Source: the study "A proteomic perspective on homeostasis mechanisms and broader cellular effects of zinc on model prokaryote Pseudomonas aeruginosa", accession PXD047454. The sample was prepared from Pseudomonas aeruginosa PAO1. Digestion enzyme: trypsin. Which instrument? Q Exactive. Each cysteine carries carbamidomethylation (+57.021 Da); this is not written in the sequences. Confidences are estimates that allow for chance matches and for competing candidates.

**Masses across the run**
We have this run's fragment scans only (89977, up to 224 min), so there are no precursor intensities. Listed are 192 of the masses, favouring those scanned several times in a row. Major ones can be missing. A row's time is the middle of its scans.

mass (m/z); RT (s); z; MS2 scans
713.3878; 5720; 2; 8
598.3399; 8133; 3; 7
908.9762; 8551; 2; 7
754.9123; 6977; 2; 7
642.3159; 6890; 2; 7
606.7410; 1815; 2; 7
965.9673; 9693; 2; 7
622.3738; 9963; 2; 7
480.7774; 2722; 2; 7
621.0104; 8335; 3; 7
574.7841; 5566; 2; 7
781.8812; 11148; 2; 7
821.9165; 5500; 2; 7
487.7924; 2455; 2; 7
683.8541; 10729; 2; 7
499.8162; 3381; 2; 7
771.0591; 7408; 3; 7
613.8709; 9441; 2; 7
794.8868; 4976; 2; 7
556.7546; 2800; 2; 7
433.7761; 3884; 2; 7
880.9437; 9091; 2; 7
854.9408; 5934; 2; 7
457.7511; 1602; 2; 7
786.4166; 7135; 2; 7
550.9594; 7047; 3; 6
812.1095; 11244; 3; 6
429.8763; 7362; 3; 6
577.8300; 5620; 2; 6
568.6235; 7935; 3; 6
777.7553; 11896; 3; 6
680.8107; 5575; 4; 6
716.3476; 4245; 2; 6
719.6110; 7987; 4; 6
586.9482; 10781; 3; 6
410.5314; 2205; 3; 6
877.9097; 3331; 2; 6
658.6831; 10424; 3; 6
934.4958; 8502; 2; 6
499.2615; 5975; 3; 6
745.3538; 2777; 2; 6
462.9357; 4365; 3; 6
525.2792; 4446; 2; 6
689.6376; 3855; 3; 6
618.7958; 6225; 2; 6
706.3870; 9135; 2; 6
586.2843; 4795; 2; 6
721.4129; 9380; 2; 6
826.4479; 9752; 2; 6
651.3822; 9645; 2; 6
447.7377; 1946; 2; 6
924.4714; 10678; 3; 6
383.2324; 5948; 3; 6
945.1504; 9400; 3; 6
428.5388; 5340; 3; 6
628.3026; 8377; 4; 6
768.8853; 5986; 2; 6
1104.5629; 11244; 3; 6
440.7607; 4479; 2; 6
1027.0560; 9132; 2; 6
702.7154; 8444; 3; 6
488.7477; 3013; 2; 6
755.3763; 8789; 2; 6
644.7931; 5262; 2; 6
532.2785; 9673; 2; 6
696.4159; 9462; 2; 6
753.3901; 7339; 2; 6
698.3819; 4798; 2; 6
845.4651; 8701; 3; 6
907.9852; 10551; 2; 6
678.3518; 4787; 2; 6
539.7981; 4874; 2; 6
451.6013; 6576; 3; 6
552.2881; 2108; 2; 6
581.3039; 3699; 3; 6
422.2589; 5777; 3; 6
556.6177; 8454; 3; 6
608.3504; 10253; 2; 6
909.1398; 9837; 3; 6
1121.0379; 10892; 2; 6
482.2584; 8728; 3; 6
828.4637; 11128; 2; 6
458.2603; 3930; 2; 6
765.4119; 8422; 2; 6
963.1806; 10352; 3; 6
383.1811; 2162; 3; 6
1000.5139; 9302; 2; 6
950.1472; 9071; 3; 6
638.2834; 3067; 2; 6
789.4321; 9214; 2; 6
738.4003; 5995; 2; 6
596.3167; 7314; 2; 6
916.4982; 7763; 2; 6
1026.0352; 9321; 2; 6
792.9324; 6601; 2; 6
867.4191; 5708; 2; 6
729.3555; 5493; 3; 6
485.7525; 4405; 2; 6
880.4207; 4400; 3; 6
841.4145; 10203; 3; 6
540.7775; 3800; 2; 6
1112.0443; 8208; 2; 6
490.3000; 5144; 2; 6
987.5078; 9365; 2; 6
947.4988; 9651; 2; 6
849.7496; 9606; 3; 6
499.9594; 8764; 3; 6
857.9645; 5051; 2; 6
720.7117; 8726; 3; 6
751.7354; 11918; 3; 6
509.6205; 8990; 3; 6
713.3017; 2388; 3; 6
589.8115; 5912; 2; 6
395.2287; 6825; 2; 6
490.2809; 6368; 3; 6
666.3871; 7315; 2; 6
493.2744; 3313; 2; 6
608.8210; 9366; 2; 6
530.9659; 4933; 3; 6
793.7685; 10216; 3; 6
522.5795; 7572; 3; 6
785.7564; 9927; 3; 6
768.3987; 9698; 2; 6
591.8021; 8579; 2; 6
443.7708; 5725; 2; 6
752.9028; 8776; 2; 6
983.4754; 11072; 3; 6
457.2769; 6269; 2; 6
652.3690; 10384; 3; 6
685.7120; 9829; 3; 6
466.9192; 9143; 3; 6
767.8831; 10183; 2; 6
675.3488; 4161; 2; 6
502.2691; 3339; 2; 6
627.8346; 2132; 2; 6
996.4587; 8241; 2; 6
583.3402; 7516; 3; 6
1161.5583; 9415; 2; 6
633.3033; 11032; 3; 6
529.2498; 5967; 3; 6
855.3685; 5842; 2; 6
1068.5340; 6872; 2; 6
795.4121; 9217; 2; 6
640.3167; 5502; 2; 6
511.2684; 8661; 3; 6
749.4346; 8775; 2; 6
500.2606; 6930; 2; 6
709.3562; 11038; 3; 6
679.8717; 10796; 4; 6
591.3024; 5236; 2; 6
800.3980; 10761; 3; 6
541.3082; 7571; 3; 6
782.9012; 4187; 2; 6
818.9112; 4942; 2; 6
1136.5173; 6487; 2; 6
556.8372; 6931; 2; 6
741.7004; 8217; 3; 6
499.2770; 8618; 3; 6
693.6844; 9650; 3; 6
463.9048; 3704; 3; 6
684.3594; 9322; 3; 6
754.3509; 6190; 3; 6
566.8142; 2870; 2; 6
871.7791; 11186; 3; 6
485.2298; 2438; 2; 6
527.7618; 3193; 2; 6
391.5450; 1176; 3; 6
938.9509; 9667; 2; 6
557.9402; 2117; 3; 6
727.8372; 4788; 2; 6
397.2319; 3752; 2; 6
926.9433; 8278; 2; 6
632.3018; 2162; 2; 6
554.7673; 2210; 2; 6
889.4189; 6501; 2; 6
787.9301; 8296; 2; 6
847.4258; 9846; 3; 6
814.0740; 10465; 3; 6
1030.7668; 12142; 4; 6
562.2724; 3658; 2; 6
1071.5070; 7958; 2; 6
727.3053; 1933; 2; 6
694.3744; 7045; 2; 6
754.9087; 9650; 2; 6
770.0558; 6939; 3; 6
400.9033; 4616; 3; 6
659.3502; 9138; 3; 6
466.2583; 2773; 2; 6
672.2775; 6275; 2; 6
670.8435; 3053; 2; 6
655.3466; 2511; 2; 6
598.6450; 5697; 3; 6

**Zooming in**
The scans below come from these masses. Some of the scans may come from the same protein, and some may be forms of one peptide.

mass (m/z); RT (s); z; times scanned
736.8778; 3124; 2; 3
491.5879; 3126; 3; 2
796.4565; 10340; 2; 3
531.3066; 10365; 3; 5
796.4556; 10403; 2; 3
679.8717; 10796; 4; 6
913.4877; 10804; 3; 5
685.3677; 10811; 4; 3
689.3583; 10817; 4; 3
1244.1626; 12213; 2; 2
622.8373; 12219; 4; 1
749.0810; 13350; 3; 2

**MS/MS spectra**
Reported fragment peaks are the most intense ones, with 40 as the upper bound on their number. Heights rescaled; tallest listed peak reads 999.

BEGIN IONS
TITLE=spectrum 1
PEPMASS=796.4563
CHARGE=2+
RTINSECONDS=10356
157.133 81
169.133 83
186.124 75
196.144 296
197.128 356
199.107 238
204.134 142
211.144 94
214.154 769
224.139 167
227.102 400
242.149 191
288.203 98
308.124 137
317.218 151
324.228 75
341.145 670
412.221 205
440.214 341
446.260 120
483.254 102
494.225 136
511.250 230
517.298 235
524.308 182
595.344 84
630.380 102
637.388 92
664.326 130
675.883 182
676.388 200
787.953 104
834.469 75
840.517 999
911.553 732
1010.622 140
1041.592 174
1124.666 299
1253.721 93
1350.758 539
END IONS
Ion assignments:
y(2): 204.13
y(3): 317.22
y(4): 446.26
y(5): 517.30
y(6): 630.38
y(8): 840.52
y(9): 911.55
y(10): 1010.62
y(11): 1124.67
y(13): 1350.76
y(13)++: 675.88
b(2): 242.15
y(2)-H2O: 186.12
b(2)-H2O: 224.14
b(6)-NH3: 664.33
a(2): 214.15
int(PE-CO): 199.11
int(LP): 211.14
int(PE): 227.10
int(PLI): 324.23
int(PEN): 341.15
int(PENV): 440.21
int(PENVA): 511.25
int(PLIAE): 524.31
int(PLIAEL): 637.39
y(13)++ M+1: 676.39
Likeliest peptide: QLPENVAPLIAELGK
Match confidence: 99%
Could also be: none in contention
Protein: Electron transfer flavoprotein subunit alpha (etfA, Q9HZP7)

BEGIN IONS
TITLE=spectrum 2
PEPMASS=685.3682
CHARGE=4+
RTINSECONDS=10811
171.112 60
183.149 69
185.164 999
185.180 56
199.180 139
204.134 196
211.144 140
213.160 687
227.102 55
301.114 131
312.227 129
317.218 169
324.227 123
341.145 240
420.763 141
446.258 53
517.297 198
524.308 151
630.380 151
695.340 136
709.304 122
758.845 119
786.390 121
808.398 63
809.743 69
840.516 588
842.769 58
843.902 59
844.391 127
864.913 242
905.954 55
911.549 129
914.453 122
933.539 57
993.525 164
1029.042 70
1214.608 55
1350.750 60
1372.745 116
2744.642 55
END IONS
Ion assignments:
y(2): 204.13
y(3): 317.22
y(4): 446.26
y(5): 517.30
y(6): 630.38
y(8): 840.52
y(8)++: 420.76
y(9): 911.55
y(13): 1350.75
y(23)+++: 809.74
y(24)+++: 842.77
b(2): 213.16
b(3): 312.23
b(16)++: 864.91
b(17)++: 914.45
a(2): 185.16
int(VA): 171.11
int(LP-CO): 183.15
int(LP): 211.14
int(PE): 227.10
int(PLI): 324.23
int(PEN): 341.15
int(PLIAE): 524.31
Likeliest peptide: VLVADNAAYAHQLPENVAPLIAELGK, carrying a sodium ion in place of a proton (+21.982 Da) at an undetermined site
Match confidence: 40%
Could also be: none in contention
Protein: Electron transfer flavoprotein subunit alpha (etfA, Q9HZP7), if the peptide is right

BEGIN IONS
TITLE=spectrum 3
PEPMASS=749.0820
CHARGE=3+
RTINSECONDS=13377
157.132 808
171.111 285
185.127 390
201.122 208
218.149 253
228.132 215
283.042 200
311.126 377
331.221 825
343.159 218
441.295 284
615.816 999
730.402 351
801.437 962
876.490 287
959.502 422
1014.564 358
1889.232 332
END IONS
Ion assignments:
y(2): 218.15
y(8): 730.40
y(9): 801.44
y(11): 1014.56
b(2): 185.13
b(9): 876.49
y(2)-NH3: 201.12
a(2): 157.13
int(IG): 171.11
int(IGG): 228.13
int(IGGD): 343.16
Likeliest peptide: AIGGDIHVLVAGQNVAAVAEAAAK
Match confidence: 90%
Could also be: none in contention
Protein: Electron transfer flavoprotein subunit alpha (etfA, Q9HZP7)

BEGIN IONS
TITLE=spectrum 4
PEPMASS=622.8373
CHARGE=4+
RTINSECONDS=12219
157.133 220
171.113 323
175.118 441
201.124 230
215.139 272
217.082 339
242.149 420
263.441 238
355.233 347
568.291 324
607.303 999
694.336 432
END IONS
Ion assignments:
y(5): 607.30
y(6): 694.34
b(2): 171.11
b(3): 242.15
b(4): 355.23
int(IS): 201.12
int(SE): 217.08
Likeliest peptide: VAALLDVDQISEIVEVVSPDTFK at M+1
Match confidence: 30%
Could also be: VAALLDVDQLSEIVEVVSPDTFK at M+1 (30%)
These differ only by I and L, which have the same mass.
Protein: Electron transfer flavoprotein subunit alpha (etfA, Q9HZP7), if the peptide is right

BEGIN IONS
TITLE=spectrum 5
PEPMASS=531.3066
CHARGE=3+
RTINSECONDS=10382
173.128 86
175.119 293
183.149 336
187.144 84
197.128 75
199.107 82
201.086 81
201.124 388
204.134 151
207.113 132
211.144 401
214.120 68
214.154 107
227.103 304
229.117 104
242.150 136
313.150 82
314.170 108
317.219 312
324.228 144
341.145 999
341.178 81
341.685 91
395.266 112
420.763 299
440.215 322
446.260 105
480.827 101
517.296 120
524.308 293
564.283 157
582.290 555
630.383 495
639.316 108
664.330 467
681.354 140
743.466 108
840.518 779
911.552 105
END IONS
Same neutral mass as scan 1, in a different charge state and at about the same time. Recurring here: that scan's b(2), y(2), y(3), y(4), y(5), y(6), y(8) and y(9).
Ion assignments:
y(2): 204.13
y(3): 317.22
y(4): 446.26
y(5): 517.30
y(6): 630.38
y(7): 743.47
y(8): 840.52
y(8)++: 420.76
y(9): 911.55
b(2): 242.15
b(5): 582.29
b(6): 681.35
b(5)-H2O: 564.28
b(6)-NH3: 664.33
a(2): 214.15
int(LP-CO): 183.15
int(PE-CO): 199.11
int(AE): 201.09
int(LP): 211.14
int(NV): 214.12
int(PE): 227.10
int(IAE): 314.17
int(PLI): 324.23
int(PEN): 341.15
int(APLI): 395.27
int(PENV): 440.22
int(PLIAE): 524.31
Likeliest peptide: QLPENVAPLIAELGK
Match confidence: 99%
Could also be: none in contention
Protein: Electron transfer flavoprotein subunit alpha (etfA, Q9HZP7)

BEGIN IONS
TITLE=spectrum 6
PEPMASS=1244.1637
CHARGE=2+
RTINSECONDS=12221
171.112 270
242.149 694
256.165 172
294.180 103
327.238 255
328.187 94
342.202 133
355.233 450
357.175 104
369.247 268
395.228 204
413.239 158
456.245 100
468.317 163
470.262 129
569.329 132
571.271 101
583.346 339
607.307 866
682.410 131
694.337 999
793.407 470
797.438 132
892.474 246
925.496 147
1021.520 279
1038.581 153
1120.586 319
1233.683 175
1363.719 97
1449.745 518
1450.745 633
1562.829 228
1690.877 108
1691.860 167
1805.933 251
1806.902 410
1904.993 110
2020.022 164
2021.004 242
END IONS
Ion assignments:
y(2): 294.18
y(3): 395.23
y(5): 607.31
y(6): 694.34
y(7): 793.41
y(8): 892.47
y(9): 1021.52
y(10): 1120.59
y(13): 1449.75
y(14): 1562.83
y(15): 1690.88
y(17): 1904.99
y(18): 2020.02
b(2): 171.11
b(3): 242.15
b(4): 355.23
b(5): 468.32
b(6): 583.35
b(7): 682.41
b(8): 797.44
b(9): 925.50
b(10): 1038.58
a(4): 327.24
int(AAL): 256.17
int(LDV): 328.19
int(LLD): 342.20
int(DQI): 357.18
int(AALL): 369.25
int(ALLD): 413.24
int(VDQI): 456.25
y(13) M+1: 1450.75
Likeliest peptide: VAALLDVDQISEIVEVVSPDTFK
Match confidence: 50%
Could also be: VAALLDVDQLSEIVEVVSPDTFK (50%)
These differ only by I and L, which have the same mass.
Protein: Electron transfer flavoprotein subunit alpha (etfA, Q9HZP7)

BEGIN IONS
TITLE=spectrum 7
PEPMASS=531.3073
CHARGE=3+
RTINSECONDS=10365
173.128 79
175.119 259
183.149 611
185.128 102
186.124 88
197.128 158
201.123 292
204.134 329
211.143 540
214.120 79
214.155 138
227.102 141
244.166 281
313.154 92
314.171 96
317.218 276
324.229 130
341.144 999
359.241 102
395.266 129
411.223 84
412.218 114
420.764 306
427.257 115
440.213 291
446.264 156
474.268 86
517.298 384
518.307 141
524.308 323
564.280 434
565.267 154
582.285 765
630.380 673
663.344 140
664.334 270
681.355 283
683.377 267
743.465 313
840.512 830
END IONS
Same neutral mass as scan 1, at another charge and at about the same time. The peaks in common include scan 1's y(2), y(3), y(4), y(5), y(6) and y(8).
Ion assignments:
y(2): 204.13
y(3): 317.22
y(4): 446.26
y(5): 517.30
y(6): 630.38
y(7): 743.47
y(8): 840.51
y(8)++: 420.76
b(5): 582.29
b(6): 681.36
y(2)-H2O: 186.12
b(5)-H2O: 564.28
b(6)-H2O: 663.34
b(6)-NH3: 664.33
a(2): 214.16
int(LP-CO): 183.15
int(IA): 185.13
int(LP): 211.14
int(NV): 214.12
int(PE): 227.10
int(IAE): 314.17
int(PLI): 324.23
int(PEN): 341.14
int(APLI): 395.27
int(LIAE): 427.26
int(PENV): 440.21
int(PLIAE): 524.31
Likeliest peptide: QLPENVAPLIAELGK
Match confidence: 99%
Could also be: none in contention
Protein: Electron transfer flavoprotein subunit alpha (etfA, Q9HZP7)

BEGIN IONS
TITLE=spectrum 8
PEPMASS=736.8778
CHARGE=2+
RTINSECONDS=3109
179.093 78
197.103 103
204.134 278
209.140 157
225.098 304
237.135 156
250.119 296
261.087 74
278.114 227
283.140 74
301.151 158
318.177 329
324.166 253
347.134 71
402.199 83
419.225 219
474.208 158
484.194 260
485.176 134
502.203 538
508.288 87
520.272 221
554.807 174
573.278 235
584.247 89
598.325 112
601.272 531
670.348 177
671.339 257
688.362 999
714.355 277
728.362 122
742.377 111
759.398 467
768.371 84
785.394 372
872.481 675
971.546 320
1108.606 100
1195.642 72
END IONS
Ion assignments:
y(2): 204.13
y(3): 318.18
y(4): 419.23
y(5): 520.27
y(7): 688.36
y(8): 759.40
y(9): 872.48
y(10): 971.55
y(11): 1108.61
y(11)++: 554.81
y(12): 1195.64
y(12)++: 598.33
b(2): 278.11
b(4): 502.20
b(5): 601.27
b(6): 714.36
b(7): 785.39
y(3)-NH3: 301.15
y(4)-NH3: 402.20
y(7)-H2O: 670.35
y(7)-NH3: 671.34
y(8)-NH3: 742.38
b(2)-NH3: 261.09
b(3)-H2O: 347.13
b(4)-H2O: 484.19
b(4)-NH3: 485.18
b(5)-NH3: 584.25
b(7)-NH3: 768.37
a(2): 250.12
a(4): 474.21
a(5): 573.28
precursor-NH3++: 728.36
int(SH-CO): 197.10
int(HV-CO): 209.14
int(SH): 225.10
int(HV): 237.14
int(SHV): 324.17
Likeliest peptide: NYSHVLAPATTNGK
Match confidence: 99%
Could also be: none in contention
Protein: Electron transfer flavoprotein subunit alpha (etfA, Q9HZP7)

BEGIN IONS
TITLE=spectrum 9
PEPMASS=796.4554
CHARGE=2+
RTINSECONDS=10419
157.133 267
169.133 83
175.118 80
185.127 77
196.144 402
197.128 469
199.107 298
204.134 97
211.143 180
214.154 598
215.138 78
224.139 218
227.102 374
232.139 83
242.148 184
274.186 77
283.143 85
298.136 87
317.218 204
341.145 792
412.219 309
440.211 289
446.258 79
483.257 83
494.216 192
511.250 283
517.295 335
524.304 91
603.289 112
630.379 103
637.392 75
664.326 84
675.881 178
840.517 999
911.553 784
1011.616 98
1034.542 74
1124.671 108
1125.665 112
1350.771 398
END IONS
The same neutral mass as scan 5, in a different charge state. The peaks in common include scan 5's b(2), y(2), y(3), y(4), y(5), y(6), y(8) and y(9).
Ion assignments:
y(2): 204.13
y(3): 317.22
y(4): 446.26
y(5): 517.30
y(6): 630.38
y(8): 840.52
y(9): 911.55
y(11): 1124.67
y(13): 1350.77
y(13)++: 675.88
b(2): 242.15
b(2)-H2O: 224.14
b(6)-NH3: 664.33
a(2): 214.15
int(IA-CO): 157.13
int(IA): 185.13
int(PE-CO): 199.11
int(LP): 211.14
int(PE): 227.10
int(PEN): 341.15
int(PENV): 440.21
int(PENVA): 511.25
int(PLIAE): 524.30
int(PLIAEL): 637.39
y(11) M+1: 1125.67
Likeliest peptide: QLPENVAPLIAELGK
Match confidence: 99%
Could also be: none in contention
Protein: Electron transfer flavoprotein subunit alpha (etfA, Q9HZP7)

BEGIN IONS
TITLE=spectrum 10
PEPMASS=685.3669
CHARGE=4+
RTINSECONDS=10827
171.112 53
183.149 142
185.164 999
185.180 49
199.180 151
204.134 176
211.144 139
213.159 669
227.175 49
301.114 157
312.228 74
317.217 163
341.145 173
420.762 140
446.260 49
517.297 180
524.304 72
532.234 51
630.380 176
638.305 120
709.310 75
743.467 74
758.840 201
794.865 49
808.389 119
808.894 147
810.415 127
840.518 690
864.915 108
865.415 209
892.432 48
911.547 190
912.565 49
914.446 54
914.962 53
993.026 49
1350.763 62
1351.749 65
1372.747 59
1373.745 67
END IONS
Compared with scan 7, the neutral mass is about 1146.54 Da heavier. The peaks in common include scan 7's y(2), y(3), y(4), y(5), y(6), y(7), y(8) and y(8)++.
Ion assignments:
y(2): 204.13
y(3): 317.22
y(4): 446.26
y(5): 517.30
y(6): 630.38
y(7): 743.47
y(8): 840.52
y(8)++: 420.76
y(9): 911.55
y(13): 1372.75
y(18)++: 993.03
b(2): 213.16
b(3): 312.23
b(16)++: 864.92
b(17)++: 914.45
a(2): 185.16
int(VA): 171.11
int(LP-CO): 183.15
int(LI-CO): 199.18
int(LP): 211.14
int(LI): 227.18
int(ADN): 301.11
int(PLIAE): 524.30
b(16)++ M+1: 865.42
y(13) M+1: 1373.75
Likeliest peptide: VLVADNAAYAHQLPENVAPLIAELGK plus a sodium ion in place of a proton (+21.982 Da), site not determined
Match confidence: 90%
Could also be: none in contention
Protein: Electron transfer flavoprotein subunit alpha (etfA, Q9HZP7)

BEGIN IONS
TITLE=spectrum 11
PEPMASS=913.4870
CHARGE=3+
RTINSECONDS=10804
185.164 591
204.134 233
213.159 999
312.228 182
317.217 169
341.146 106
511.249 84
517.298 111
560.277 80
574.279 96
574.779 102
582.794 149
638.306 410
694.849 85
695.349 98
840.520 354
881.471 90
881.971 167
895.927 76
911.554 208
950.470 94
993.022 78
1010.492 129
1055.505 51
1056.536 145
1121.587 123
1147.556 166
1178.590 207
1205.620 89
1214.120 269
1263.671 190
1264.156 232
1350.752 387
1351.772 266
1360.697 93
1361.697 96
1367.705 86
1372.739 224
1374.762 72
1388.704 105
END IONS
Ion assignments:
y(2): 204.13
y(3): 317.22
y(5): 517.30
y(8): 840.52
y(9): 911.55
y(13): 1350.75
y(22)++: 1178.59
y(23)++: 1214.12
b(2): 213.16
b(3): 312.23
b(10): 1010.49
b(11): 1147.56
b(11)++: 574.28
b(12)++: 638.31
b(13): 1388.70
b(13)++: 694.85
y(23)-NH3++: 1205.62
a(2): 185.16
a(13): 1360.70
int(PEN): 341.15
int(PENVA): 511.25
b(11)++ M+1: 574.78
b(13)++ M+1: 695.35
a(13) M+1: 1361.70
Likeliest peptide: VLVADNAAYAHQLPENVAPLIAELGK with a sodium ion in place of a proton (+21.982 Da) (unlocalised)
Match confidence: 40%
Could also be: none in contention
Protein: Electron transfer flavoprotein subunit alpha (etfA, Q9HZP7), if the peptide is right

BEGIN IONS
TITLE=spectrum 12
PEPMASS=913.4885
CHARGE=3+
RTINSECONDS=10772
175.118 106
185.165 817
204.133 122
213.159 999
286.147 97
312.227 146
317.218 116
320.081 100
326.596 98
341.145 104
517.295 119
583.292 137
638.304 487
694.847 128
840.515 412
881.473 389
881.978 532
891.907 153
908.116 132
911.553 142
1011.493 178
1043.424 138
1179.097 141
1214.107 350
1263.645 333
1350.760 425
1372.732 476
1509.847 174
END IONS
Ion assignments:
y(2): 204.13
y(3): 317.22
y(5): 517.30
y(8): 840.52
y(9): 911.55
y(13): 1350.76
y(23)++: 1214.11
y(24)++: 1263.65
b(2): 213.16
b(3): 312.23
b(12)++: 638.30
b(13)++: 694.85
a(2): 185.17
int(PEN): 341.15
Likeliest peptide: VLVADNAAYAHQLPENVAPLIAELGK and a sodium ion in place of a proton (+21.982 Da), position not fixed by the fragments
Match confidence: 40%
Could also be: none in contention
Protein: Electron transfer flavoprotein subunit alpha (etfA, Q9HZP7), if the peptide is right

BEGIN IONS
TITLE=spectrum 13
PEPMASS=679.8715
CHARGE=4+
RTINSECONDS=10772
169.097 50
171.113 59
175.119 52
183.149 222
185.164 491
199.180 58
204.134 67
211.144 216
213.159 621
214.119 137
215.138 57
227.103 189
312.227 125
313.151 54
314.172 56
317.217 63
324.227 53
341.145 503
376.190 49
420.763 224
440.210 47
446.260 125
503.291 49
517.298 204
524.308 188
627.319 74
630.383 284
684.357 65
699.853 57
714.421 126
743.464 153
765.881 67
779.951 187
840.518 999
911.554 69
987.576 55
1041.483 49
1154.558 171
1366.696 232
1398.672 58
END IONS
Compared with scan 10, the neutral mass is about 21.98 Da lighter. Recurring here: that scan's y(3), y(4), y(5), y(6), y(7), y(8), y(8)++ and y(9).
Ion assignments:
y(2): 204.13
y(3): 317.22
y(4): 446.26
y(5): 517.30
y(6): 630.38
y(7): 743.46
y(8): 840.52
y(8)++: 420.76
y(9): 911.55
b(2): 213.16
b(3): 312.23
b(12)++: 627.32
a(2): 185.16
int(AP): 169.10
int(VA): 171.11
int(LP-CO): 183.15
int(LP): 211.14
int(NV): 214.12
int(PE): 227.10
int(IAE): 314.17
int(PLI): 324.23
int(PEN): 341.15
int(PENV): 440.21
int(PLIAE): 524.31
Likeliest peptide: VLVADNAAYAHQLPENVAPLIAELGK
Match confidence: 90%
Could also be: none in contention
Protein: Electron transfer flavoprotein subunit alpha (etfA, Q9HZP7)

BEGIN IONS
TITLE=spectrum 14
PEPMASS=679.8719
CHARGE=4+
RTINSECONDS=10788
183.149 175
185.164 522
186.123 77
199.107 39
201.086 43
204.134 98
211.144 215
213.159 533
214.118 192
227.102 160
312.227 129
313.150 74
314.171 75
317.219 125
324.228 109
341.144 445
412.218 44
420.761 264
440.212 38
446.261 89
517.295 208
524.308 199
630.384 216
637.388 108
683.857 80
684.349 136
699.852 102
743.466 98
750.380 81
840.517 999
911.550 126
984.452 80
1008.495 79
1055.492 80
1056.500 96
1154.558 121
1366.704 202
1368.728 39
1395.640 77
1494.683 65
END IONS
The same precursor as scan 13 and at about the same time. Shared peaks include that scan's y(3), y(4), y(5), y(6), y(7), y(8), y(8)++ and y(9).
Ion assignments:
y(2): 204.13
y(3): 317.22
y(4): 446.26
y(5): 517.30
y(6): 630.38
y(7): 743.47
y(8): 840.52
y(8)++: 420.76
y(9): 911.55
b(2): 213.16
b(3): 312.23
b(13): 1366.70
b(13)++: 683.86
y(2)-H2O: 186.12
a(2): 185.16
int(LP-CO): 183.15
int(PE-CO): 199.11
int(AE): 201.09
int(LP): 211.14
int(NV): 214.12
int(PE): 227.10
int(IAE): 314.17
int(PLI): 324.23
int(PEN): 341.14
int(PENV): 440.21
int(PLIAE): 524.31
int(PLIAEL): 637.39
Likeliest peptide: VLVADNAAYAHQLPENVAPLIAELGK
Match confidence: 90%
Could also be: none in contention
Protein: Electron transfer flavoprotein subunit alpha (etfA, Q9HZP7)

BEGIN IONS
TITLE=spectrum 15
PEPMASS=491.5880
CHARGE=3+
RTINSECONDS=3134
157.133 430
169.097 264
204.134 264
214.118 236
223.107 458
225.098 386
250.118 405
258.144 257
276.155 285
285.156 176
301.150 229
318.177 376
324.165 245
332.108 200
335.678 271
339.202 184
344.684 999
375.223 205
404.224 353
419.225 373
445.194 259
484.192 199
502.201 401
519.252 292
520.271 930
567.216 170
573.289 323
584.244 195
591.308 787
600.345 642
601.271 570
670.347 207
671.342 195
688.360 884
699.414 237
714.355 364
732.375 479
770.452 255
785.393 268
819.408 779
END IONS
Same neutral mass as scan 8, at another charge and at about the same time. The peaks in common include scan 8's b(5), b(6), b(7), y(2), y(3), y(4), y(5) and y(7).
Ion assignments:
y(2): 204.13
y(3): 318.18
y(4): 419.23
y(5): 520.27
y(6): 591.31
y(7): 688.36
y(7)++: 344.68
b(4): 502.20
b(5): 601.27
b(6): 714.36
b(7): 785.39
y(3)-NH3: 301.15
y(7)-H2O: 670.35
y(7)-H2O++: 335.68
b(4)-H2O: 484.19
b(5)-NH3: 584.24
b(10)-NH3++: 519.25
a(2): 250.12
int(AP): 169.10
int(SH): 225.10
int(SHV): 324.17
Likeliest peptide: NYSHVLAPATTNGK
Match confidence: 99%
Could also be: none in contention
Protein: Electron transfer flavoprotein subunit alpha (etfA, Q9HZP7)

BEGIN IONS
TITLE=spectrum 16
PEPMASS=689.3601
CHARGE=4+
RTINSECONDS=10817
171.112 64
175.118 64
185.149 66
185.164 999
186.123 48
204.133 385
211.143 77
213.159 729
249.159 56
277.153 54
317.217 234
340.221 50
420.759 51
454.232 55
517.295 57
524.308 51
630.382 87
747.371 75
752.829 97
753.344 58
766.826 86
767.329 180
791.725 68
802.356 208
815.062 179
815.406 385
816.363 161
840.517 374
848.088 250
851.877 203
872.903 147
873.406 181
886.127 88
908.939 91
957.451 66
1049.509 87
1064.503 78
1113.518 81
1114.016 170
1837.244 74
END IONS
Ion assignments:
y(2): 204.13
y(3): 317.22
y(5): 517.30
y(6): 630.38
y(8): 840.52
y(8)++: 420.76
y(23)+++: 815.06
y(24)+++: 848.09
b(2): 213.16
b(16)++: 872.90
y(2)-H2O: 186.12
a(2): 185.16
int(VA): 171.11
int(LP): 211.14
int(PLIAE): 524.31
b(16)++ M+1: 873.41
Likeliest peptide: VLVADNAAYAHQLPENVAPLIAELGK + a potassium ion in place of a proton (+37.956 Da) (site open)
Match confidence: 40%
Could also be: none in contention
Protein: Electron transfer flavoprotein subunit alpha (etfA, Q9HZP7), if the peptide is right

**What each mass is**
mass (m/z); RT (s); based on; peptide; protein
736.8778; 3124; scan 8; NYSHVLAPATTNGK; etfA
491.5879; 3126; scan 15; NYSHVLAPATTNGK; etfA
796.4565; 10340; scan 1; QLPENVAPLIAELGK; etfA
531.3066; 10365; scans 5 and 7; QLPENVAPLIAELGK; etfA
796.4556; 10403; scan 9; QLPENVAPLIAELGK; etfA
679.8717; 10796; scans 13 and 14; VLVADNAAYAHQLPENVAPLIAELGK; etfA
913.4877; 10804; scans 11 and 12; VLVADNAAYAHQLPENVAPLIAELGK with a sodium ion in place of a proton (+21.982 Da); the site is not settled (only a guess); etfA, if the peptide is right
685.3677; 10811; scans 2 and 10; VLVADNAAYAHQLPENVAPLIAELGK with a sodium ion in place of a proton (+21.982 Da); the site is not settled; etfA
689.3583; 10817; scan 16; VLVADNAAYAHQLPENVAPLIAELGK with a potassium ion in place of a proton (+37.956 Da) (unlocalised) (only a guess); etfA, if the peptide is right
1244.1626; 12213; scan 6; VAALLDVDQISEIVEVVSPDTFK (I or L uncertain); etfA
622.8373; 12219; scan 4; VAALLDVDQISEIVEVVSPDTFK at M+1 (only a guess); etfA, if the peptide is right
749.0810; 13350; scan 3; AIGGDIHVLVAGQNVAAVAEAAAK; etfA

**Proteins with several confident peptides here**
- Scans 1, 3, 5, 6, 7, 8, 9, 10, 13, 14 and 15: 5 peptides of Electron transfer flavoprotein subunit alpha (etfA, Q9HZP7). These scans cover residues 27-50, 57-96 and 102-124 of its 309 residues. Scans 2, 4, 11, 12 and 16 may belong here too.